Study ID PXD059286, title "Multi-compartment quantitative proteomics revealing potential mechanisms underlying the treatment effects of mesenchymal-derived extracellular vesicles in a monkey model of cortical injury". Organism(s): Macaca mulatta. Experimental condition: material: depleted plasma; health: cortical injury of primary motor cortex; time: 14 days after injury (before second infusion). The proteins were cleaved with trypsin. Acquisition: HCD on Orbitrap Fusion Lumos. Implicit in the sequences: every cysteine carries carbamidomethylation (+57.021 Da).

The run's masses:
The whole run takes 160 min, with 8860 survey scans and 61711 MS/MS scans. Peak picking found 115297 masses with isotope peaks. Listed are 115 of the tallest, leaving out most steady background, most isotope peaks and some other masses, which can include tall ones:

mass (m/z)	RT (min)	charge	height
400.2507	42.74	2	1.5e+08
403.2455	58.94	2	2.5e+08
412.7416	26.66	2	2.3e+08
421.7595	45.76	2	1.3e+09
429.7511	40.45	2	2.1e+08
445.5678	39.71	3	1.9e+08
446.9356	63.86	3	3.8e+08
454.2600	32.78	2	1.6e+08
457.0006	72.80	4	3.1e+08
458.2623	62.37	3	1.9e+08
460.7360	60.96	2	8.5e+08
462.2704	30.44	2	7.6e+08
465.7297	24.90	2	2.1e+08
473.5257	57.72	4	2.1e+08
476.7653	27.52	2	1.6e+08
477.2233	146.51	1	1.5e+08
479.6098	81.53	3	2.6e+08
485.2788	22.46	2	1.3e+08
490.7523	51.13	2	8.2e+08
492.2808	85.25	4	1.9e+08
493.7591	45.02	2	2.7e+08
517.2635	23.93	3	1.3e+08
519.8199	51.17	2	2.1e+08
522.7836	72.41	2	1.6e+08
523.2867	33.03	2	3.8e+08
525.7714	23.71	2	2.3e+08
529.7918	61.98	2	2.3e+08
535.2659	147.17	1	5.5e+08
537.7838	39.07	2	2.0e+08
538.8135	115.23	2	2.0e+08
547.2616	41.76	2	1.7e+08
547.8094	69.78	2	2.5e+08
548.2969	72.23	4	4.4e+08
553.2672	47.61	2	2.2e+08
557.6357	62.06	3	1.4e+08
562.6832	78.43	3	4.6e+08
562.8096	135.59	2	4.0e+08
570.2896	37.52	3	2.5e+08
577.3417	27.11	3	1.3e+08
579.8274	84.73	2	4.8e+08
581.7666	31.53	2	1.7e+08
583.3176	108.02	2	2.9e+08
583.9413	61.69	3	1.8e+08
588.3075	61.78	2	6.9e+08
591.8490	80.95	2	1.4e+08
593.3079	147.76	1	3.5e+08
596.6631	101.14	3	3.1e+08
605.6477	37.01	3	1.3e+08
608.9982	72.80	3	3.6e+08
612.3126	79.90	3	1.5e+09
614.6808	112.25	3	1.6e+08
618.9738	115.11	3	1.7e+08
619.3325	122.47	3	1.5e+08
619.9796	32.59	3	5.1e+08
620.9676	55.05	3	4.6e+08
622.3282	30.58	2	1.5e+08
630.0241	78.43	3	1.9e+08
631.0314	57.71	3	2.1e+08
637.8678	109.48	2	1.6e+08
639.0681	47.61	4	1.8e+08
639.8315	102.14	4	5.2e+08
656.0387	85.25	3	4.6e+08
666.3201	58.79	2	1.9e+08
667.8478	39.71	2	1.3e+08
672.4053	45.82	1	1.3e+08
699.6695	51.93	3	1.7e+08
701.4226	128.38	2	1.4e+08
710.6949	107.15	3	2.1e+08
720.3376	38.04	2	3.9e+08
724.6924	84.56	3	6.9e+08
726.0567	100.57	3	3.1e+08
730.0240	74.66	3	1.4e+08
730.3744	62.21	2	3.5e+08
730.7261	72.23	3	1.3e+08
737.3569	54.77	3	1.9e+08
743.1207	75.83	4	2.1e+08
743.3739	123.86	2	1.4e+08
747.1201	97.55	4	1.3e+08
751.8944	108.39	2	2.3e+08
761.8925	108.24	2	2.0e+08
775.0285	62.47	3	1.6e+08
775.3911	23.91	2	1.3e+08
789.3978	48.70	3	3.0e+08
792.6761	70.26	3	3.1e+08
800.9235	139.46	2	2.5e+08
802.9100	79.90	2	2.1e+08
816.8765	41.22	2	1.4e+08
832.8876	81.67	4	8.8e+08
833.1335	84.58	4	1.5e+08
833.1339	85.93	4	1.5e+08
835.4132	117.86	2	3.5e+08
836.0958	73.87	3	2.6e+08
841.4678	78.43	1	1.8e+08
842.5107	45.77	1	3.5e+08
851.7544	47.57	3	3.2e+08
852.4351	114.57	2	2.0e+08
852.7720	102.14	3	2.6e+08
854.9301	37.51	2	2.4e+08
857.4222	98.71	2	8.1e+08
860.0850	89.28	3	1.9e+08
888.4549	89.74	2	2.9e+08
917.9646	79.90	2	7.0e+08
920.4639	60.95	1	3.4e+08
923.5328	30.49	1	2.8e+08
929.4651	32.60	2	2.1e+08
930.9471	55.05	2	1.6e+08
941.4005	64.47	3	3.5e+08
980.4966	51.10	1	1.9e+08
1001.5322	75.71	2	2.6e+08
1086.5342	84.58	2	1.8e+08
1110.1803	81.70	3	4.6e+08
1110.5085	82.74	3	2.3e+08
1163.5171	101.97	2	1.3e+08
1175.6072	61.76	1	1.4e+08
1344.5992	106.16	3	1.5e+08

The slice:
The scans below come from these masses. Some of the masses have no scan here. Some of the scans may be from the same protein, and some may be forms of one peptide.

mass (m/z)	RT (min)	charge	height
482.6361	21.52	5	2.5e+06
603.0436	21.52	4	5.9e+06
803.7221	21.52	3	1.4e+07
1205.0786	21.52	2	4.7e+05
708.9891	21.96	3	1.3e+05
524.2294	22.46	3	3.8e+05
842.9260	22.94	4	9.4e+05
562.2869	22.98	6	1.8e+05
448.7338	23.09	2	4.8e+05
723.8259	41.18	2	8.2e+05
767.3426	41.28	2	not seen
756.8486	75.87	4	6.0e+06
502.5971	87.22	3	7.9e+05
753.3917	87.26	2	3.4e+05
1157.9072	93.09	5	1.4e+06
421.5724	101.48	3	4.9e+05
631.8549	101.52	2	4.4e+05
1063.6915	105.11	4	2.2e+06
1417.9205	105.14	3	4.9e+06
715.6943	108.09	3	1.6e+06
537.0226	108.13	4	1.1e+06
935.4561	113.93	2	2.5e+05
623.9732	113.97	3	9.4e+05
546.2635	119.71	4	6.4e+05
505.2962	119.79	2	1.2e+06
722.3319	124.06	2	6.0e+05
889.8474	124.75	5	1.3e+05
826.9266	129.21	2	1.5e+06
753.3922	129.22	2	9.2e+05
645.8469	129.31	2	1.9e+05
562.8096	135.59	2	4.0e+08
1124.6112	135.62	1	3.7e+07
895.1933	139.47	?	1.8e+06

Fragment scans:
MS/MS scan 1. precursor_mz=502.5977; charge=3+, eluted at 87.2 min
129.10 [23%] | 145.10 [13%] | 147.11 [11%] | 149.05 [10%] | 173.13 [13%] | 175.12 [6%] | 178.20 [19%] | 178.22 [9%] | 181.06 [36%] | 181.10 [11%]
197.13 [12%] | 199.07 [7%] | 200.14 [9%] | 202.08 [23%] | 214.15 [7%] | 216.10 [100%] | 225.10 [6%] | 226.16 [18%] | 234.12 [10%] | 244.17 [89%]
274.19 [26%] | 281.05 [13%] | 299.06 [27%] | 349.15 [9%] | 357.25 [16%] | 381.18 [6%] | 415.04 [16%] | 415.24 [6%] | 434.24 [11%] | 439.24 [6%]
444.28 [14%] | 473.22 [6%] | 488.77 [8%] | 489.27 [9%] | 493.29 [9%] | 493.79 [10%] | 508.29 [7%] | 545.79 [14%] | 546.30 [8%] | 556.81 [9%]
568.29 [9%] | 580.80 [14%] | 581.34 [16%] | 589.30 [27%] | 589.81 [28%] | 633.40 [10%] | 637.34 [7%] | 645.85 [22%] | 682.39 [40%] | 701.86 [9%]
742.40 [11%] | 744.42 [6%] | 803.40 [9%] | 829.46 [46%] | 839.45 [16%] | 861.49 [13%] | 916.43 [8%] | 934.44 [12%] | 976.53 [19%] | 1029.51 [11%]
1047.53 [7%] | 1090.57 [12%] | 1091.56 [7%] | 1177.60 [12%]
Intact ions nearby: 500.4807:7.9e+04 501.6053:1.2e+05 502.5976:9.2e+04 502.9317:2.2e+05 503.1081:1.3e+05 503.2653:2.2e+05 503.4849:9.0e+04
Interpreted peaks: y1 at 147.11, y2 at 244.17, y3 at 357.25, y4 at 444.28, y5 at 581.34, y6 at 682.39, y7 at 829.46, y8 at 976.53, y8 2+ at 488.77, y9 at 1090.57, y9 2+ at 545.79, y10 at 1177.60, y10 2+ at 589.30, y11 2+ at 645.85, b2 at 216.10, y1-H2O at 129.10, y2-H2O at 226.16, y10-NH3 2+ at 580.80, y11-NH3 2+ at 637.34, b2-NH3 at 199.07, int. SN at 202.08, int. HS at 225.10, int. SNF at 349.15, int. FTHS at 473.22, y8 2+ isotope at 489.27, y10 2+ isotope at 589.81
First choice: SQLSNFFTHSLPK
Confidence: very strong, 99%

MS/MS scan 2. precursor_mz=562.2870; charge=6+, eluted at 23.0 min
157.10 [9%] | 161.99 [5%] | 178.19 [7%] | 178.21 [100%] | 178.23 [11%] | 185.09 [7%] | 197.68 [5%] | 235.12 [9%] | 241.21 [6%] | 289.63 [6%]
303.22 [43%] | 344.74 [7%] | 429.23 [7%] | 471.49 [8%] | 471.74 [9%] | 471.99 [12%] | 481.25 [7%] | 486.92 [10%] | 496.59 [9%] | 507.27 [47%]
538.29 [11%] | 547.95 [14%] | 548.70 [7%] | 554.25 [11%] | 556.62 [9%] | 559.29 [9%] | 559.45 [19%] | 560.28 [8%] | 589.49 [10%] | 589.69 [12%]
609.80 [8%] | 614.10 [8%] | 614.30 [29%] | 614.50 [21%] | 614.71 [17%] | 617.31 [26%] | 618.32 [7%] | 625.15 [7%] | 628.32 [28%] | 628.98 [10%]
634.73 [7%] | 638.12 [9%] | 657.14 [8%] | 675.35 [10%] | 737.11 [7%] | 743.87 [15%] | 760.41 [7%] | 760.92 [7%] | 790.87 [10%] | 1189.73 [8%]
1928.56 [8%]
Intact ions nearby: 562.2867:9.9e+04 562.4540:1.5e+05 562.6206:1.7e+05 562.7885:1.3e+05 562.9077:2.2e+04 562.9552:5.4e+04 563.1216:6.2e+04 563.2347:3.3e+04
Interpreted peaks: y2 at 303.22, y11 3+ at 429.23, y13 2+ at 760.41, y13 3+ at 507.27, y16 3+ at 628.32, b2 at 185.09, b10 2+ at 538.29, b12 2+ at 675.35, b13 2+ at 743.87, b16 3+ at 617.31, a2 at 157.10, precursor-H2O 6+ at 559.29, precursor-NH3 6+ at 559.45
First choice: SPLKPHGSRDHHHPHEPHEHGRPPPPDKR
Confidence: strong, 90%

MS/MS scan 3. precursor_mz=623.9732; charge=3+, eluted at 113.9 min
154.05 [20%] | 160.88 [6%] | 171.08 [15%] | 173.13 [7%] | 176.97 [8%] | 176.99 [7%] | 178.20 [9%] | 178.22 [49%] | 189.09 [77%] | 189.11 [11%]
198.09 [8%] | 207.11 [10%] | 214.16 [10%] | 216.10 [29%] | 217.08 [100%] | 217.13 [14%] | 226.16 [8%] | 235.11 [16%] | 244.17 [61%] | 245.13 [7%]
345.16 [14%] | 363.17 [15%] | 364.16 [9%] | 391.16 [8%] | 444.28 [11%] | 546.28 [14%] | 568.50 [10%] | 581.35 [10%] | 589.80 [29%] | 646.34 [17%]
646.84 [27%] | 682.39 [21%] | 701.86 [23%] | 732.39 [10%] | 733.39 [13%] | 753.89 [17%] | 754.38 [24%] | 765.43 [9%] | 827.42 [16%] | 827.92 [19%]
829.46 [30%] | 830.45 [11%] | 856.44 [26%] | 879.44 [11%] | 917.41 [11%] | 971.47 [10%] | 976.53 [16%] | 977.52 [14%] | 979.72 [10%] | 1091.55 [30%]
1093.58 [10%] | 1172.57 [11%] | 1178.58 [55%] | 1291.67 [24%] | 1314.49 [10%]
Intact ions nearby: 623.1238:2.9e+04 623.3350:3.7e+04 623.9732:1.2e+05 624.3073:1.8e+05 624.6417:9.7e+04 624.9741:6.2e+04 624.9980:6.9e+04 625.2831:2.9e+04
Compared with scan 1, this peptide measures about 364.13 Da heavier. Recurring here: scan 1's y2, y4, y5, y6, y7 and y8.
Interpreted peaks: y2 at 244.17, y4 at 444.28, y5 at 581.35, y6 at 682.39, y7 at 829.46, y8 at 976.53, y9 at 1091.55, y9 2+ at 546.28, y10 at 1178.58, y10 2+ at 589.80, y11 at 1291.67, y11 2+ at 646.34, y13 2+ at 753.89, y14 2+ at 827.42, b2 at 217.08, y2-H2O at 226.16, y12-NH3 2+ at 701.86, a2 at 189.09, int. FS-CO at 207.11, int. SQ at 216.10, int. FS at 235.11, int. FSQ-H2O at 345.16, int. FSQ at 363.17, y11 2+ isotope at 646.84, y14 2+ isotope at 827.92
First choice: SEFSQLSN(+0.98)FFTHSLPK
Confidence: very strong, 98%

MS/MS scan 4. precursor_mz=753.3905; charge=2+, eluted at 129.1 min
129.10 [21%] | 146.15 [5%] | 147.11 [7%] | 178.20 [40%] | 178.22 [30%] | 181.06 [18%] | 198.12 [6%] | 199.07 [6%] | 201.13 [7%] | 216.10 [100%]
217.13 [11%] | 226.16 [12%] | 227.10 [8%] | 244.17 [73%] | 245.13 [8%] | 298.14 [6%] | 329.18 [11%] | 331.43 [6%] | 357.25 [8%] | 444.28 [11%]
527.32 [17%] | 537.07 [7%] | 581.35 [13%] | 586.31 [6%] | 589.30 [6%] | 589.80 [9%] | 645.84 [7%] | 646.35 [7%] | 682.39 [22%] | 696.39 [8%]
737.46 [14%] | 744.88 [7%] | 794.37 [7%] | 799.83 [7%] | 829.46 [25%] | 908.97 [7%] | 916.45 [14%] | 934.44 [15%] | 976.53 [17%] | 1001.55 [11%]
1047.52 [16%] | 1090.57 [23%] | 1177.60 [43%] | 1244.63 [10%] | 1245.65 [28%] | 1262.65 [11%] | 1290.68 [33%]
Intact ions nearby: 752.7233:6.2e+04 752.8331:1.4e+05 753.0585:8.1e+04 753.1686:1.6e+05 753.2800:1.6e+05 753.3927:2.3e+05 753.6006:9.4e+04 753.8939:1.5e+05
Same neutral mass as scan 1, at another charge, but 42 min later. Recurring here: that scan's y5, y6, y7, y8, y9, y10, y10 2+ and y11 2+.
Interpreted peaks: y1 at 147.11, y2 at 244.17, y3 at 357.25, y4 at 444.28, y5 at 581.35, y6 at 682.39, y7 at 829.46, y8 at 976.53, y9 at 1090.57, y10 at 1177.60, y10 2+ at 589.30, y11 at 1290.68, y11 2+ at 645.84, b2 at 216.10, b3 at 329.18, y1-H2O at 129.10, y2-H2O at 226.16, b2-NH3 at 199.07, precursor-NH3 2+ at 744.88, y10 2+ isotope at 589.80, y11 2+ isotope at 646.35
First choice: SQLSNFFTHSLPK
Confidence: very strong, 99%

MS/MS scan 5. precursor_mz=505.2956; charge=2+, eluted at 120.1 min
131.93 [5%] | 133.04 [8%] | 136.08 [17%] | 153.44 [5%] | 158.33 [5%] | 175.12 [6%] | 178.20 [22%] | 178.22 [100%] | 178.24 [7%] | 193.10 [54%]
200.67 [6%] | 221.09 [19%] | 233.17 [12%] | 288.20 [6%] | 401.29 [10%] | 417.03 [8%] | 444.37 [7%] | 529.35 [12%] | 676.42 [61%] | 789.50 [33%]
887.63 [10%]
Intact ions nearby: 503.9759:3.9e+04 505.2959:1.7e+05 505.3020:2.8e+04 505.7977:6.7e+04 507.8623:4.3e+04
Interpreted peaks: y1 at 175.12, y2 at 288.20, y3 at 401.29, y4 at 529.35, y5 at 676.42, y6 at 789.50, b2 at 221.09, a2 at 193.10, Y immonium at 136.08
First choice: GYLFQLLR
Confidence: very strong, 99%

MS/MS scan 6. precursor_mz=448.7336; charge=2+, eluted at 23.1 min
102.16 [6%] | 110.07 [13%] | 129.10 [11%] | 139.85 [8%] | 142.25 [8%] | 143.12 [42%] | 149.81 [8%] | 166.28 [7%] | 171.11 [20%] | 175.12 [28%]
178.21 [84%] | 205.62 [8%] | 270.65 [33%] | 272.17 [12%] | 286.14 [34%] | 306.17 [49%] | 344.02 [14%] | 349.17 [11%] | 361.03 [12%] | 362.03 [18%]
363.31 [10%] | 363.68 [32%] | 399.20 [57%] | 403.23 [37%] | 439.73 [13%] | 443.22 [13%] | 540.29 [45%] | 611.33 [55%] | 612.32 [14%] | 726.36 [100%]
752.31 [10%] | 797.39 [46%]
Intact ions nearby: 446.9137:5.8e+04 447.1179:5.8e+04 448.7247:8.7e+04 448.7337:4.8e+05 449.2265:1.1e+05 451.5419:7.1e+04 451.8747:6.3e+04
Interpreted peaks: y1 at 175.12, y3 at 403.23, y4 at 540.29, y4 2+ at 270.65, y5 at 611.33, y5 2+ at 306.17, y6 at 726.36, y6 2+ at 363.68, y7 at 797.39, y7 2+ at 399.20, b2 at 171.11, b3 at 286.14, a2 at 143.12, precursor-H2O 2+ at 439.73, H immonium at 110.07
First choice: VADAHLDR
Confidence: very strong, 99%

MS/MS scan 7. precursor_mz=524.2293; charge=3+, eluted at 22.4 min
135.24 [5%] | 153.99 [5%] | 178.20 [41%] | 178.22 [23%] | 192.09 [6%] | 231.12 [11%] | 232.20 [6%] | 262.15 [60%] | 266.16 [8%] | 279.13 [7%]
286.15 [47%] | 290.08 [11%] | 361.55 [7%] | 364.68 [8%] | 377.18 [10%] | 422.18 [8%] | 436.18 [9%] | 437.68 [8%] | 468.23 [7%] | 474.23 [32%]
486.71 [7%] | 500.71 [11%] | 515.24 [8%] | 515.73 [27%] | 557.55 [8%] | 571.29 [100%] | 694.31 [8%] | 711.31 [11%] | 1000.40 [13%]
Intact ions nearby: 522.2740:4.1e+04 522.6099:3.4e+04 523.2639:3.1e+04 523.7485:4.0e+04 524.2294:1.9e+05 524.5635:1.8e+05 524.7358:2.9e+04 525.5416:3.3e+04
Interpreted peaks: y2 at 262.15, y3 at 377.18, y4 at 474.23, y5 at 571.29, y5 2+ at 286.15, b2 at 266.16, b3 at 468.23, b5 at 711.31, b6 2+ at 436.18, b7 at 1000.40, b7 2+ at 500.71, int. EC at 290.08
First choice: KHW(+15.99)NECEPPDSR
Confidence: moderate, 70%

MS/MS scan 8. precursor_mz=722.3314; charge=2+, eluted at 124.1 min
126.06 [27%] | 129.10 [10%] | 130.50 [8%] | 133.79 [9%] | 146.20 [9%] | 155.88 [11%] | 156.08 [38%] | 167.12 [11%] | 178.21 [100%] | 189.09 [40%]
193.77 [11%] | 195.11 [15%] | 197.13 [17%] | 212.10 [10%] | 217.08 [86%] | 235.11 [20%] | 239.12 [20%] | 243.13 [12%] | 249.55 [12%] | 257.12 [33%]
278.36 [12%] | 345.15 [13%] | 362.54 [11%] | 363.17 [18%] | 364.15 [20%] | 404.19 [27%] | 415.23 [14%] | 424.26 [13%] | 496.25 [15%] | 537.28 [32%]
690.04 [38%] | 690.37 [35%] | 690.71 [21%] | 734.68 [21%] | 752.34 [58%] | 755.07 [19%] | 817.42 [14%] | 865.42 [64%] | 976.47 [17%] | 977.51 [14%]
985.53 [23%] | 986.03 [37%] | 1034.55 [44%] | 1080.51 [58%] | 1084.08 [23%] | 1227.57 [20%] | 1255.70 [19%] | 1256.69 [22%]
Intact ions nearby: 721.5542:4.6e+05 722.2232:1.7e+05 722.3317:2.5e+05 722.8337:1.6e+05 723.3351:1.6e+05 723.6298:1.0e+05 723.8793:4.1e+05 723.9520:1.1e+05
Relative to scan 3, the neutral mass is about 426.25 Da lighter. Shared peaks include scan 3's b2. Moved by the same mass: that scan's y10 to 752.34 (y6 here), y11 to 865.42 (y7 here).
Interpreted peaks: y1 at 156.08, y2 at 257.12, y3 at 404.19, y6 at 752.34, y7 at 865.42, y9 at 1080.51, y10 at 1227.57, b2 at 217.08, b3 at 364.15, y2-H2O at 239.12, a2 at 189.09, int. FSQ-H2O at 345.15, int. FSQ at 363.17
First choice: SEFSQLSNFFTH
Confidence: very strong, 99%

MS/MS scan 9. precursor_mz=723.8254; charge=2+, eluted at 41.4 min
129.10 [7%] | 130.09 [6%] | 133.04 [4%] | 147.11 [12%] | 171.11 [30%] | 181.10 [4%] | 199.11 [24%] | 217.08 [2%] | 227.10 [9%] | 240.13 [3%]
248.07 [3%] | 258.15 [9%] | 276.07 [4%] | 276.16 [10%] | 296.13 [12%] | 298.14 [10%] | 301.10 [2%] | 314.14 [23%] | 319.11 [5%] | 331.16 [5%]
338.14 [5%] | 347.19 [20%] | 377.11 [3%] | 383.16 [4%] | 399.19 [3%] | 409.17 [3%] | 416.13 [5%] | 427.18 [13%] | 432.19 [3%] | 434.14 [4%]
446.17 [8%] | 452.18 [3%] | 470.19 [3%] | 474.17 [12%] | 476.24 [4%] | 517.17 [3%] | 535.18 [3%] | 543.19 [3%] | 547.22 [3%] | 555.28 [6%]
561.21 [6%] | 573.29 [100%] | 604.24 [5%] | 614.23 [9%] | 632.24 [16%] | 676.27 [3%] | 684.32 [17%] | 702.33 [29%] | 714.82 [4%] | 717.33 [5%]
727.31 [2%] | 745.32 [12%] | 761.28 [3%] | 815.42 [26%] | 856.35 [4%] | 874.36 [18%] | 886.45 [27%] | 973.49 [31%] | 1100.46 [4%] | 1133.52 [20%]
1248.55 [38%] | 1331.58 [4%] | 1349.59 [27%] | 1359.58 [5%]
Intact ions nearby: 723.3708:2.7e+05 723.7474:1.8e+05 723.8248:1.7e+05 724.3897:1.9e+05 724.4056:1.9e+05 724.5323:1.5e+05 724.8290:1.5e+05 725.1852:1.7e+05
Interpreted peaks: y1 at 147.11, y2 at 276.16, y3 at 347.19, y4 at 476.24, y5 at 573.29, y6 at 702.33, y7 at 815.42, y8 at 886.45, y9 at 973.49, y10 at 1133.52, y11 at 1248.55, y12 at 1349.59, b2 at 199.11, b3 at 314.14, b4 at 474.17, b6 at 632.24, b7 at 745.32, b8 at 874.36, b10 at 1100.46, y1-H2O at 129.10, y1-NH3 at 130.09, y2-H2O at 258.15, y5-H2O at 555.28, y6-H2O at 684.32, y12-H2O at 1331.58, b2-H2O at 181.10, b3-H2O at 296.13, b5-H2O at 543.19, b6-H2O at 614.23, b7-H2O at 727.31, b8-H2O at 856.35, a2 at 171.11, a4 at 446.17, a6 at 604.24, a7 at 717.33, precursor-H2O 2+ at 714.82, int. TD at 217.08, int. EP at 227.10, int. CS at 248.07, int. DC at 276.07, int. PEA at 298.14, int. CSA-H2O at 301.10, int. CSA at 319.11, int. TDC at 377.11, int. EPEA at 427.18, int. CSAI at 432.19, int. DCSA at 434.14, C(cam) immonium at 133.04
First choice: PTDCSAIEPEAEK
Confidence: very strong, 99%

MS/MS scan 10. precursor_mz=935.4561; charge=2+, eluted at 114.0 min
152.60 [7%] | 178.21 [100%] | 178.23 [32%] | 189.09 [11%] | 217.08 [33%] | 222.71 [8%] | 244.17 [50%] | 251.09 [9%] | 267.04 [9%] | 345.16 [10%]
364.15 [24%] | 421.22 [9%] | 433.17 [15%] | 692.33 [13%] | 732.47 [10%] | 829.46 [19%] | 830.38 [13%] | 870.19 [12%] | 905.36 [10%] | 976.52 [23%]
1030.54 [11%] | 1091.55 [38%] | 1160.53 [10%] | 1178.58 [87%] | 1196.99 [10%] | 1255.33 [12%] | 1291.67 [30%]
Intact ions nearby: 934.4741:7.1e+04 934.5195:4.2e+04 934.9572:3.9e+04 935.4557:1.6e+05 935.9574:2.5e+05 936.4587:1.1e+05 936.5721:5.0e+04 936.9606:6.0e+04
Same neutral mass as scan 3, in a different charge state and at about the same time. Recurring here: scan 3's b2, y2, y7, y8, y9, y10 and y11.
Interpreted peaks: y2 at 244.17, y7 at 829.46, y8 at 976.52, y9 at 1091.55, y10 at 1178.58, y11 at 1291.67, b2 at 217.08, b3 at 364.15, b6 at 692.33, b4-H2O at 433.17, a2 at 189.09
First choice: SEFSQLSN(+0.98)FFTHSLPK
Confidence: very strong, 99%

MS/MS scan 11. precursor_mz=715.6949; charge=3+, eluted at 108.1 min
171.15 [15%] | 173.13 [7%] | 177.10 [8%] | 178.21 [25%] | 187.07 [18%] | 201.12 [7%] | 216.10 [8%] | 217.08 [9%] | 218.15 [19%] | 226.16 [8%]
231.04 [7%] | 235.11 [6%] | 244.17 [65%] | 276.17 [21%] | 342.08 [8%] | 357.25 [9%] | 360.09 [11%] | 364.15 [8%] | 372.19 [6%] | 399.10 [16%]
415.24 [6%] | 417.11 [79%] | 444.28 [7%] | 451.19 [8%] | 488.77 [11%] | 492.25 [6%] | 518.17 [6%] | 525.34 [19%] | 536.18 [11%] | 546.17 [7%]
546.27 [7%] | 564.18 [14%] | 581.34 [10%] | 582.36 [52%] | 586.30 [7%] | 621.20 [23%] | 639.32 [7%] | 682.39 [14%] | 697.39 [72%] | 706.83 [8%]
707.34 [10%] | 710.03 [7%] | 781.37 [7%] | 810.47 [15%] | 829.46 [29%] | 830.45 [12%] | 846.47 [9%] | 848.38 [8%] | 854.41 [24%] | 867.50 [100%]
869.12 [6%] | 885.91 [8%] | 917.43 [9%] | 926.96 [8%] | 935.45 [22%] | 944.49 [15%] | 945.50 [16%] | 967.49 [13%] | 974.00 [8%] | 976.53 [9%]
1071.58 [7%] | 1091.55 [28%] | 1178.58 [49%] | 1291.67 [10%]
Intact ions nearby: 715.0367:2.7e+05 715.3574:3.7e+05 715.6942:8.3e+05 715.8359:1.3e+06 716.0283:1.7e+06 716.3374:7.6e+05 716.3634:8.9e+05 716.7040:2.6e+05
Relative to scan 3, the neutral mass is about 275.17 Da heavier. Shared peaks include scan 3's y4, y5, y6, y7, y8, y9, y10 and y11. Shifted by that mass: that scan's b2 to 492.25 (b4 here).
Interpreted peaks: y2 at 244.17, y3 at 357.25, y4 at 444.28, y5 at 581.34, y6 at 682.39, y7 at 829.46, y7 2+ at 415.24, y8 at 976.53, y8 2+ at 488.77, y9 at 1091.55, y10 at 1178.58, y11 at 1291.67, b2 at 276.17, b4 at 492.25, b5 at 639.32, b7 at 854.41, b8 at 967.49, y2-H2O at 226.16, b15-H2O 2+ at 885.91, int. SEF at 364.15, int. SEFS at 451.19
First choice: FKSEFSQLSN(+0.98)FFTHSLPK
Confidence: very strong, 99%

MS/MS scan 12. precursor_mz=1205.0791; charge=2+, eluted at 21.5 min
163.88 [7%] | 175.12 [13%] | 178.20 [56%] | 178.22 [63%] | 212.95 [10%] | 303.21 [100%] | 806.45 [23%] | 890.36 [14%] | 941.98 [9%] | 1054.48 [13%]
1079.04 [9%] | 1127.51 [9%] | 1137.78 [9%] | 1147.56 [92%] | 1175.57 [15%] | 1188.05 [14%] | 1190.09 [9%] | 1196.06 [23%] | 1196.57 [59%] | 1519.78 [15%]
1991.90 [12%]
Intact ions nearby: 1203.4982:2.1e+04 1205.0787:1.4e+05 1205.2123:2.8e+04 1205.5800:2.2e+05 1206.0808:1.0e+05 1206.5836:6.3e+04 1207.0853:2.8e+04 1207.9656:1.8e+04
Interpreted peaks: y1 at 175.12, y2 at 303.21, y7 at 806.45, y13 at 1519.78, y16 2+ at 941.98, y18 2+ at 1079.04, y19 2+ at 1147.56, b7 at 890.36, b17 at 1991.90, precursor-H2O 2+ at 1196.06, precursor-NH3 2+ at 1196.57
First choice: DHHHPHEPHEHGRPPPPDKR
Confidence: strong, 90%

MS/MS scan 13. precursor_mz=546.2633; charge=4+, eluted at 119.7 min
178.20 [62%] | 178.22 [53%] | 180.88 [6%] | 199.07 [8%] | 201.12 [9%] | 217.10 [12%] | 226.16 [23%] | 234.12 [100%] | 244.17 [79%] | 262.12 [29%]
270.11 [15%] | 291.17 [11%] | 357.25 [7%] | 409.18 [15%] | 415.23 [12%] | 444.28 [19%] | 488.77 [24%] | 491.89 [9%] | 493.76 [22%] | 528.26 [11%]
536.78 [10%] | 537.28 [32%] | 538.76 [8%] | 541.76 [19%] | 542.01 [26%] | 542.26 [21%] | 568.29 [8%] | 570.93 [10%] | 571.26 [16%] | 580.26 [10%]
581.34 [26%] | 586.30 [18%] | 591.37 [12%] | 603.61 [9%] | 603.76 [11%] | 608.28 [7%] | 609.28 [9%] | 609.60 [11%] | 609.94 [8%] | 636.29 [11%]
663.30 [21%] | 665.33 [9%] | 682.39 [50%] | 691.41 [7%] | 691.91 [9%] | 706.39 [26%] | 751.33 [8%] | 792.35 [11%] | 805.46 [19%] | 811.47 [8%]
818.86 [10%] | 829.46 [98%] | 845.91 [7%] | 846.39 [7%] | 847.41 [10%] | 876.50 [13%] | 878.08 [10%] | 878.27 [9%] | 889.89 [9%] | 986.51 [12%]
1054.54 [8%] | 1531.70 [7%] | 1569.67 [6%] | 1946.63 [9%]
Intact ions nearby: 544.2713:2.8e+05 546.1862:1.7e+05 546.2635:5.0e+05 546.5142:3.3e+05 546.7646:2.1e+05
Interpreted peaks: no ion series assigned
First choice: unknown

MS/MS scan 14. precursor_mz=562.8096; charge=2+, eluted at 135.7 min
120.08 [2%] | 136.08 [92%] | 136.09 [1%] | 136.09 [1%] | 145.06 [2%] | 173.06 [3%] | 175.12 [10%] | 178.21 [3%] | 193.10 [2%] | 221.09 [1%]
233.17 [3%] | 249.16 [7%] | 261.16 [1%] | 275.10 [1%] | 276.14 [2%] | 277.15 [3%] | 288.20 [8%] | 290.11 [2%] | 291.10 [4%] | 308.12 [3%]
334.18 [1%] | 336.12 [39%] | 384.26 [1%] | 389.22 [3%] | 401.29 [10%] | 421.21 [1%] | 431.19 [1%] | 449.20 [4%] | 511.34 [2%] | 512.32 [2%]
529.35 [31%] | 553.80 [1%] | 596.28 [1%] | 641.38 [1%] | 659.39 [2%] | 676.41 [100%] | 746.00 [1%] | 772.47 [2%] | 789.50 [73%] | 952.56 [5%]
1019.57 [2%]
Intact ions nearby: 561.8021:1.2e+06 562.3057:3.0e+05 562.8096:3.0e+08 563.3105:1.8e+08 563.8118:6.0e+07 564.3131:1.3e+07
Against scan 5, this peptide measures about 115.03 Da heavier. Recurring here: that scan's y1, y2, y3, y4, y5 and y6. Moved by the same mass: scan 5's b2 to 336.12 (b3 here).
Interpreted peaks: y1 at 175.12, y2 at 288.20, y3 at 401.29, y4 at 529.35, y5 at 676.41, y6 at 789.50, y7 at 952.56, b2 at 173.06, b3 at 336.12, b4 at 449.20, b5 at 596.28, y3-NH3 at 384.26, y4-H2O at 511.34, y4-NH3 at 512.32, y5-NH3 at 659.39, y6-NH3 at 772.47, b4-H2O at 431.19, a2 at 145.06, a3 at 308.12, a4 at 421.21, precursor-H2O 2+ at 553.80, int. GY-CO at 193.10, int. GY at 221.09, int. LF-CO at 233.17, int. YL-CO at 249.16, int. LF at 261.16, int. FQ at 276.14, int. YL at 277.15, int. GYL at 334.18, int. LFQ at 389.22, F immonium at 120.08, Y immonium at 136.08
First choice: DGYLFQLLR
Confidence: very strong, 99%

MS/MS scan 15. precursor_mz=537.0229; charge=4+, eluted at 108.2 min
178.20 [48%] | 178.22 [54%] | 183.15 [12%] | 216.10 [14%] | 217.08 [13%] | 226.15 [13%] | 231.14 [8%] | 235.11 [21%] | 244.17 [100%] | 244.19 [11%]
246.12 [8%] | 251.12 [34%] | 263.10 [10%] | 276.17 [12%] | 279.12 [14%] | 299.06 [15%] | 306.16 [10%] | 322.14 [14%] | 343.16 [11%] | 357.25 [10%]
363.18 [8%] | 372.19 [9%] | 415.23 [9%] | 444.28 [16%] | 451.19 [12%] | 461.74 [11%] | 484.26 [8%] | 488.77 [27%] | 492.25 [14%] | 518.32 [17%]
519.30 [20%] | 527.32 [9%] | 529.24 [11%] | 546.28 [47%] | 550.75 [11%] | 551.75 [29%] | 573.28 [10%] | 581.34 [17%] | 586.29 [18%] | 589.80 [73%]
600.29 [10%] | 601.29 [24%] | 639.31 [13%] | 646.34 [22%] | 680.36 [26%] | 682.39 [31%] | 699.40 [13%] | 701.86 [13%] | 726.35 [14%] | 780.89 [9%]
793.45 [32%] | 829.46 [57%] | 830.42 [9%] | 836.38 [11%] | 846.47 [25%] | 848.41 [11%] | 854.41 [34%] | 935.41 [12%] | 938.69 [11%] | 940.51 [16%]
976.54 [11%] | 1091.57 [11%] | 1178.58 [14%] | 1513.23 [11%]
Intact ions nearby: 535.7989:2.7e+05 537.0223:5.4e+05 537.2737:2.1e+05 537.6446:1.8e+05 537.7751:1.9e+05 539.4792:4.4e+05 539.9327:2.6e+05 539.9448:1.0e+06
Same neutral mass as scan 11, in a different charge state and at about the same time. Recurring here: that scan's y4, y5, y6, y7, y7 2+, y8 2+, y9 and y10.
Interpreted peaks: y2 at 244.17, y3 at 357.25, y4 at 444.28, y5 at 581.34, y6 at 682.39, y7 at 829.46, y7 2+ at 415.23, y8 2+ at 488.77, y9 at 1091.57, y9 2+ at 546.28, y10 at 1178.58, y10 2+ at 589.80, y11 2+ at 646.34, b2 at 276.17, b4 at 492.25, b5 at 639.31, b6 at 726.35, b7 at 854.41, y2-H2O at 226.15, y12-NH3 2+ at 701.86, int. SQ at 216.10, int. SE at 217.08, int. FS at 235.11, int. N(+0.98)F at 263.10, int. SEFS at 451.19
First choice: FKSEFSQLSN(+0.98)FFTHSLPK
Confidence: very strong, 99%

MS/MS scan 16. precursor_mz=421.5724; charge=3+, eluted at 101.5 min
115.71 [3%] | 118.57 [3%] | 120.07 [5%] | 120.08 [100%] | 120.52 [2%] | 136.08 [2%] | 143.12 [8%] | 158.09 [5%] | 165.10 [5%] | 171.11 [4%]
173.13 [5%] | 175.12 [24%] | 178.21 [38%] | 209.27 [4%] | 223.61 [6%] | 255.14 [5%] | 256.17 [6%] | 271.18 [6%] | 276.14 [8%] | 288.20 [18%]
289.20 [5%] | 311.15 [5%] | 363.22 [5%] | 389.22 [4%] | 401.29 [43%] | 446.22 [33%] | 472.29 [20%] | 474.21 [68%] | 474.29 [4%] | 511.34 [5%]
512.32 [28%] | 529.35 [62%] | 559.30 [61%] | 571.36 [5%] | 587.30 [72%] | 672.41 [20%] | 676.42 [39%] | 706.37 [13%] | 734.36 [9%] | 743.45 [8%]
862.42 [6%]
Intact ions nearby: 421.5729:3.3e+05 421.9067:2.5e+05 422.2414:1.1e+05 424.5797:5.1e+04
Compared with scan 14, the neutral mass is about 138.09 Da heavier. Recurring here: scan 14's y1, y2, y3, y4 and y5. Shifted by that mass: scan 14's b2 to 311.15 (b3 here), b3 to 474.21 (b4 here), b4 to 587.30 (b5 here), b5 to 734.36 (b6 here).
Interpreted peaks: y1 at 175.12, y2 at 288.20, y3 at 401.29, y4 at 529.35, y5 at 676.42, b3 at 311.15, b4 at 474.21, b5 at 587.30, b6 at 734.36, b7 at 862.42, y1-NH3 at 158.09, y2-NH3 at 271.18, y4-NH3 at 512.32, a4 at 446.22, a5 at 559.30, a6 at 706.37, int. FQ at 276.14, int. LFQ at 389.22, F immonium at 120.08, Y immonium at 136.08
First choice: RD(-18.01)GYLFQLLR
Confidence: strong, 85%

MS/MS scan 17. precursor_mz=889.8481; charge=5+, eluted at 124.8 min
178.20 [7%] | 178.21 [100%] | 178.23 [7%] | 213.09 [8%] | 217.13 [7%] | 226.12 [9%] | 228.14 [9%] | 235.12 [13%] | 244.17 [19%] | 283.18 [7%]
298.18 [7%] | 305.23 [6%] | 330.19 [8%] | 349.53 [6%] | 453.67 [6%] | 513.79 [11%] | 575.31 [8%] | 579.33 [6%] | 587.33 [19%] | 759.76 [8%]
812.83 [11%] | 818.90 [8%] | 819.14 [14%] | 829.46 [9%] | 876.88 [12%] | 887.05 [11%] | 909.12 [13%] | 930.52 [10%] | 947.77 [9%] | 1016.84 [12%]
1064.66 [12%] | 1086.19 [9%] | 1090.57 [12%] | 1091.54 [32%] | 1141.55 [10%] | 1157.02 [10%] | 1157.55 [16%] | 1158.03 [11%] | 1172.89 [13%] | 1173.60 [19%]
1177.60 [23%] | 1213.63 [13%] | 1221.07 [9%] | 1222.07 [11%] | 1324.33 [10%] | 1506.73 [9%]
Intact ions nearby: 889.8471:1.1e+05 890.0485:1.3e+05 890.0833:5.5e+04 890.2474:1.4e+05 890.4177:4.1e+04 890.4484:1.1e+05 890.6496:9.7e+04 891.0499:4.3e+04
Compared with scan 1, the neutral mass is about 2939.43 Da heavier. The peaks in common include that scan's y2, y7, y9 and y10.
Interpreted peaks: y2 at 244.17, y6 3+ at 228.14, y7 at 829.46, y9 at 1090.57, y10 at 1177.60, y21 2+ at 1213.63, y29 3+ at 1091.54, y31 3+ at 1172.89, b2 at 235.12, b9 2+ at 513.79, b10 2+ at 587.33, b3-H2O at 330.19, int. SLP at 298.18
First choice: HPLKPDIQPFPQSASESCPGKFKSEFSQLSNFFTHSLPK
Confidence: strong, 90%

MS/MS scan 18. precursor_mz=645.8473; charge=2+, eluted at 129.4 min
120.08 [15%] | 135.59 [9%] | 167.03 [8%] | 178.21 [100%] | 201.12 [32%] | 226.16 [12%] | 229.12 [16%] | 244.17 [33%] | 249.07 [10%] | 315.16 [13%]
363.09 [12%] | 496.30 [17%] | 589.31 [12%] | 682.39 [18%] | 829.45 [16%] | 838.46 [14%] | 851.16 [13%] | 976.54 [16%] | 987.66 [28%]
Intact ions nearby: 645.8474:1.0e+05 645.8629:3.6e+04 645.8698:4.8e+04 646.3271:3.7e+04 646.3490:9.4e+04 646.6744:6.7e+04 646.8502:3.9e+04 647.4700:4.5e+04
Against scan 4, the neutral mass is about 215.09 Da lighter. The peaks in common include that scan's y2, y6, y7, y8 and y10 2+.
Interpreted peaks: y2 at 244.17, y6 at 682.39, y7 at 829.45, y8 at 976.54, y10 2+ at 589.31, b2 at 201.12, b3 at 315.16, y2-H2O at 226.16, F immonium at 120.08
First choice: LSNFFTHSLPK
Confidence: very strong, 99%

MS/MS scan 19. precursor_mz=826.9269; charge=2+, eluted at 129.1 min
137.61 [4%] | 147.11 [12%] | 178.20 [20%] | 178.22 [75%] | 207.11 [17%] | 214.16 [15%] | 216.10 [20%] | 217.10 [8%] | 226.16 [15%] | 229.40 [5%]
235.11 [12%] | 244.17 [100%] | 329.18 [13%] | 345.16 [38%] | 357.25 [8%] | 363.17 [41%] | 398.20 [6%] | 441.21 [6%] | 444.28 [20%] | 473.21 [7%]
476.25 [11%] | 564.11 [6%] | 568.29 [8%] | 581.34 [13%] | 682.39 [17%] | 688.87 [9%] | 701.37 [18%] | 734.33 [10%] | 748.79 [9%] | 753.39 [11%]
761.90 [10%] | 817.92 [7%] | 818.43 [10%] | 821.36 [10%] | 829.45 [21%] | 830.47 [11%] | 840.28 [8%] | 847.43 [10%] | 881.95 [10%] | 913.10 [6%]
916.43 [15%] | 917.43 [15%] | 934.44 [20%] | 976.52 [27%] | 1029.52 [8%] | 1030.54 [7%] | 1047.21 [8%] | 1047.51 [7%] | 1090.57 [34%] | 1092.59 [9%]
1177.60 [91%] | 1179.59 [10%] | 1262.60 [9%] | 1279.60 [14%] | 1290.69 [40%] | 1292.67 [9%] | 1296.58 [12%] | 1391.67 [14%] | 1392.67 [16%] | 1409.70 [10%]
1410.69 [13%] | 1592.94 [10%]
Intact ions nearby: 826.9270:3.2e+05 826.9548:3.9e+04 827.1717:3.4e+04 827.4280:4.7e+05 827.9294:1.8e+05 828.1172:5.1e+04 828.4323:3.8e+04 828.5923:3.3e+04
Against scan 1, the neutral mass is about 147.07 Da heavier. The peaks in common include that scan's y3, y4, y5, y6, y7, y8, y9 and y10. Moved by the same mass: that scan's b2 to 363.17 (b3 here).
Interpreted peaks: y1 at 147.11, y2 at 244.17, y3 at 357.25, y4 at 444.28, y5 at 581.34, y6 at 682.39, y7 at 829.45, y8 at 976.52, y9 at 1090.57, y10 at 1177.60, y11 at 1290.69, y13 2+ at 753.39, b2 at 235.11, b3 at 363.17, b4 at 476.25, b12 at 1409.70, y2-H2O at 226.16, y12-NH3 2+ at 701.37, b2-H2O at 217.10, b3-H2O at 345.16, b12-H2O at 1391.67, b12-NH3 at 1392.67, a2 at 207.11, precursor-H2O 2+ at 817.92, int. SQ at 216.10, int. SQL at 329.18, int. FTHS at 473.21
First choice: FSQLSNFFTHSLPK
Confidence: very strong, 99%

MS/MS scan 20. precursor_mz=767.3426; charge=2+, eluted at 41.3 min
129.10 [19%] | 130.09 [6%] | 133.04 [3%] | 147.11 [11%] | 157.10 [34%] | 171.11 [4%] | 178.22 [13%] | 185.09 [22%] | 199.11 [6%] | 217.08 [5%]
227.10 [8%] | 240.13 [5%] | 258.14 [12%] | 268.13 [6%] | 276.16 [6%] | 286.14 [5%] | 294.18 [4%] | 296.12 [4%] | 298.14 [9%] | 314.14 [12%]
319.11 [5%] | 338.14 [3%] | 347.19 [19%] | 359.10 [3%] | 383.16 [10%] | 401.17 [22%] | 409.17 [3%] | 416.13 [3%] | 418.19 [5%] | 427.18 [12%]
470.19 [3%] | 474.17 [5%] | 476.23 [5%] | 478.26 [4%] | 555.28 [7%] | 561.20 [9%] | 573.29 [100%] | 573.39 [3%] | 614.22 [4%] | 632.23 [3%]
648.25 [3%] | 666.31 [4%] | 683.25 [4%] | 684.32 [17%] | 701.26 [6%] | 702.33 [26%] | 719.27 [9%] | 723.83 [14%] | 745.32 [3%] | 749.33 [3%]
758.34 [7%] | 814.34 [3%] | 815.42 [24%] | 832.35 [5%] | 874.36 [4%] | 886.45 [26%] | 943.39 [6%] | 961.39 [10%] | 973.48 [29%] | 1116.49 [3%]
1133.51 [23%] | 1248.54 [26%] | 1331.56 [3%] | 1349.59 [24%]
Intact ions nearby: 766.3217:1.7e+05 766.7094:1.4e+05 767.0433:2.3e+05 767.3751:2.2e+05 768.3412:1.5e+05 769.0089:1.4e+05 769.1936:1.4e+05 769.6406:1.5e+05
Compared with scan 9, this peptide measures about 87.03 Da heavier. The peaks in common include scan 9's y5, y6, y7, y8, y9, y10, y11 and y12. Shifted by that mass: scan 9's b2 to 286.14 (b3 here), b3 to 401.17 (b4 here), b4 to 561.20 (b5 here), b6 to 719.27 (b7 here), b7 to 832.35 (b8 here).
Interpreted peaks: y1 at 147.11, y2 at 276.16, y3 at 347.19, y4 at 476.23, y5 at 573.29, y6 at 702.33, y7 at 815.42, y8 at 886.45, y9 at 973.48, y10 at 1133.51, y11 at 1248.54, y12 at 1349.59, y13 2+ at 723.83, b2 at 185.09, b3 at 286.14, b4 at 401.17, b5 at 561.20, b7 at 719.27, b8 at 832.35, b9 at 961.39, y1-H2O at 129.10, y1-NH3 at 130.09, y5-H2O at 555.28, y6-H2O at 684.32, y10-NH3 at 1116.49, b3-H2O at 268.13, b4-H2O at 383.16, b7-H2O at 701.26, b8-H2O at 814.34, b9-H2O at 943.39, a2 at 157.10, a3 at 258.14, precursor-H2O 2+ at 758.34, int. PT-CO at 171.11, int. PT at 199.11, int. TD at 217.08, int. EP at 227.10, int. PTD-H2O at 296.12, int. PEA at 298.14, int. PTD at 314.14, int. CSA at 319.11, int. EPEA at 427.18, int. PTDC at 474.17, C(cam) immonium at 133.04
First choice: SPTDCSAIEPEAEK
Confidence: very strong, 99%

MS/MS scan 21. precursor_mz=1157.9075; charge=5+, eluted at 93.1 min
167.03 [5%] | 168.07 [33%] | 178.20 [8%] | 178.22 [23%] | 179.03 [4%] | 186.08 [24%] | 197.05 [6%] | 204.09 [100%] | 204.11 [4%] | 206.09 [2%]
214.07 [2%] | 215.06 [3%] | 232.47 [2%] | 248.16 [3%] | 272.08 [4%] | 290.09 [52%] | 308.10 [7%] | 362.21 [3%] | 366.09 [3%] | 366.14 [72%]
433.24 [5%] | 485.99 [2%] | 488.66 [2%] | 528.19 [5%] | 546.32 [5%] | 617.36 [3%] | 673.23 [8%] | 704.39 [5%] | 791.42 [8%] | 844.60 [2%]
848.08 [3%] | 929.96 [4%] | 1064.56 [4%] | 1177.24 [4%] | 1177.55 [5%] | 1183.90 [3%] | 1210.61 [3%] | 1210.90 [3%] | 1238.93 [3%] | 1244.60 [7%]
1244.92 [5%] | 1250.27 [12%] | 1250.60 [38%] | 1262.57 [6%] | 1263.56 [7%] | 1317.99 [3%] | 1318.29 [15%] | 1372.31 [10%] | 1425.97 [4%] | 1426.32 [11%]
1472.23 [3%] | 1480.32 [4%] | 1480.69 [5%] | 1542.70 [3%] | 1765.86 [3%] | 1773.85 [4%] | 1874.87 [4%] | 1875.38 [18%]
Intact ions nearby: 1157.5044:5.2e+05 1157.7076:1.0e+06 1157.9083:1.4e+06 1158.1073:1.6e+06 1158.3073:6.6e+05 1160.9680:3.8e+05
Interpreted peaks: no ion series assigned
First choice: unassigned

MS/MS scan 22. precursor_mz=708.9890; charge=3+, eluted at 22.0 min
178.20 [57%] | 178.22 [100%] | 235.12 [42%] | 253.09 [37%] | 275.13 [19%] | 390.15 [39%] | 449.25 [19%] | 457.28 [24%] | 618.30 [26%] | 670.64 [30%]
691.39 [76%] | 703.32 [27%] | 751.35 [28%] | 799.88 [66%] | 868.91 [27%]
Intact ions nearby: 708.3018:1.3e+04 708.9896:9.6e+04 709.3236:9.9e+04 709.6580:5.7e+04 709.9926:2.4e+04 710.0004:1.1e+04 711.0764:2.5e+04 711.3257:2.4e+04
Interpreted peaks: y11 2+ at 618.30, y13 2+ at 751.35, y14 2+ at 799.88, b2 at 253.09, b3 at 390.15
First choice: DHHHPHEPHEHGRPPPPD
Confidence: strong, 90%

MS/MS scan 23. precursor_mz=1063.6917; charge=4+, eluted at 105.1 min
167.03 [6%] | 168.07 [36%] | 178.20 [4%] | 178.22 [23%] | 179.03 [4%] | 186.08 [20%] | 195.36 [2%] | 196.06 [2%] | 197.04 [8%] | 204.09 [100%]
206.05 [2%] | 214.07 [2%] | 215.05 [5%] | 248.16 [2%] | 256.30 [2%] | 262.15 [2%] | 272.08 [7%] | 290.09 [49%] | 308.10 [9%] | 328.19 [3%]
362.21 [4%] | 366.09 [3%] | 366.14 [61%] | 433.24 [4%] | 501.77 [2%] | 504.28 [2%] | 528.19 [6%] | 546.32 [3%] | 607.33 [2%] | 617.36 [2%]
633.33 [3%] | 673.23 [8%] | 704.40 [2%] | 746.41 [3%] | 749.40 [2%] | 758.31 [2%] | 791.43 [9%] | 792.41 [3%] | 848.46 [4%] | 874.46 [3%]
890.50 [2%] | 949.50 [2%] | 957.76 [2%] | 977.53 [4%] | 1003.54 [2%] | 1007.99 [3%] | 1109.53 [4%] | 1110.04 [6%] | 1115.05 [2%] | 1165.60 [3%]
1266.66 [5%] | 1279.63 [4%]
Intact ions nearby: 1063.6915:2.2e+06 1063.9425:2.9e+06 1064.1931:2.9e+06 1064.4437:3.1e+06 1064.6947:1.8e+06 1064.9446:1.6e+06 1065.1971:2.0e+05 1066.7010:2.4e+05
Interpreted peaks: y2 at 248.16, y3 at 362.21, y4 at 433.24, y5 at 546.32, y6 at 617.36, y7 at 704.40, y8 at 791.43, y9 at 890.50, y10 at 977.53, y12 at 1165.60, y13 at 1266.66, b3 at 328.19, HexNAc-2H2O at 168.07, HexNAc-H2O at 186.08, HexNAc at 204.09, NeuGc-H2O at 290.09, NeuGc at 308.10, HexHexNAc at 366.14, Hex2HexNAc at 528.19, Y0 2+ at 1007.99, Y1 2+ at 1109.53
First choice: VIDFN(+2236.76)CTTSSVSSALANTK
Confidence: strong, 90%

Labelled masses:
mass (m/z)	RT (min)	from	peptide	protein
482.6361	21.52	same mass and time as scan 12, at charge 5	DHHHPHEPHEHGRPPPPDKR	a variant or close relative of Histidine-rich glycoprotein (G7MJ28)
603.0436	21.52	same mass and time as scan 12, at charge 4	DHHHPHEPHEHGRPPPPDKR	a variant or close relative of Histidine-rich glycoprotein (G7MJ28)
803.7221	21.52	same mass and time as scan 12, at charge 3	DHHHPHEPHEHGRPPPPDKR	a variant or close relative of Histidine-rich glycoprotein (G7MJ28)
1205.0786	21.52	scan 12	DHHHPHEPHEHGRPPPPDKR	a variant or close relative of Histidine-rich glycoprotein (G7MJ28)
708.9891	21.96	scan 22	DHHHPHEPHEHGRPPPPD	a variant or close relative of Histidine-rich glycoprotein (G7MJ28)
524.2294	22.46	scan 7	KHW(+15.99)NECEPPDSR (uncertain)	Histidine-rich glycoprotein (G7MJ28), if the peptide is right
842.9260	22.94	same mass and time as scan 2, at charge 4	SPLKPHGSRDHHHPHEPHEHGRPPPPDKR	a variant or close relative of Histidine-rich glycoprotein (G7MJ28)
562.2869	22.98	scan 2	SPLKPHGSRDHHHPHEPHEHGRPPPPDKR	a variant or close relative of Histidine-rich glycoprotein (G7MJ28)
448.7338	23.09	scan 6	VADAHLDR	Histidine-rich glycoprotein (G7MJ28)
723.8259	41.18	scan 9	PTDCSAIEPEAEK	Histidine-rich glycoprotein (G7MJ28)
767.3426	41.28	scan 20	SPTDCSAIEPEAEK	Histidine-rich glycoprotein (G7MJ28)
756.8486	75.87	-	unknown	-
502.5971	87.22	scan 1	SQLSNFFTHSLPK	a variant or close relative of Histidine-rich glycoprotein (G7MJ28)
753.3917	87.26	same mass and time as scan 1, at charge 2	SQLSNFFTHSLPK	a variant or close relative of Histidine-rich glycoprotein (G7MJ28)
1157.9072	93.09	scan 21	unknown	-
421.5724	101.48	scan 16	RD(-18.01)GYLFQLLR	Histidine-rich glycoprotein (G7MJ28)
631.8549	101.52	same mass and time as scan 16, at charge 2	RD(-18.01)GYLFQLLR	Histidine-rich glycoprotein (G7MJ28)
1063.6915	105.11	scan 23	VIDFN(+2236.76)CTTSSVSSALANTK	a variant or close relative of Histidine-rich glycoprotein (G7MJ28)
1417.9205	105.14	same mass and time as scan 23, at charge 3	VIDFN(+2236.76)CTTSSVSSALANTK	a variant or close relative of Histidine-rich glycoprotein (G7MJ28)
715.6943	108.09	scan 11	FKSEFSQLSN(+0.98)FFTHSLPK	a variant or close relative of Histidine-rich glycoprotein (G7MJ28)
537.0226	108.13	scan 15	FKSEFSQLSN(+0.98)FFTHSLPK	a variant or close relative of Histidine-rich glycoprotein (G7MJ28)
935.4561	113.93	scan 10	SEFSQLSN(+0.98)FFTHSLPK	a variant or close relative of Histidine-rich glycoprotein (G7MJ28)
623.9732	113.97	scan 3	SEFSQLSN(+0.98)FFTHSLPK	a variant or close relative of Histidine-rich glycoprotein (G7MJ28)
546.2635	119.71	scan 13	unknown	-
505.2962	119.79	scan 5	GYLFQLLR	Histidine-rich glycoprotein (G7MJ28)
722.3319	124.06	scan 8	SEFSQLSNFFTH	a variant or close relative of Histidine-rich glycoprotein (G7MJ28)
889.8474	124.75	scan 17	HPLKPDIQPFPQSASESCPGKFKSEFSQLSNFFTHSLPK	a variant or close relative of Histidine-rich glycoprotein (G7MJ28)
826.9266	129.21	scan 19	FSQLSNFFTHSLPK	a variant or close relative of Histidine-rich glycoprotein (G7MJ28)
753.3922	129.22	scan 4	SQLSNFFTHSLPK	a variant or close relative of Histidine-rich glycoprotein (G7MJ28)
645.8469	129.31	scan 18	LSNFFTHSLPK	a variant or close relative of Histidine-rich glycoprotein (G7MJ28)
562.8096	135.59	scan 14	DGYLFQLLR	Histidine-rich glycoprotein (G7MJ28)
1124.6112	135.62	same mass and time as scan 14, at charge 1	DGYLFQLLR	Histidine-rich glycoprotein (G7MJ28)
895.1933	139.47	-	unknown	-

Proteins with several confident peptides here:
- Scans 1, 2, 3, 4, 5, 6, 8, 9, 10, 11, 12, 14, 15, 16, 17, 18, 19, 20, 22 and 23: 17 peptides of Histidine-rich glycoprotein (EGK_11809, G7MJ28) or of its close relatives. Scan 7 may belong here too.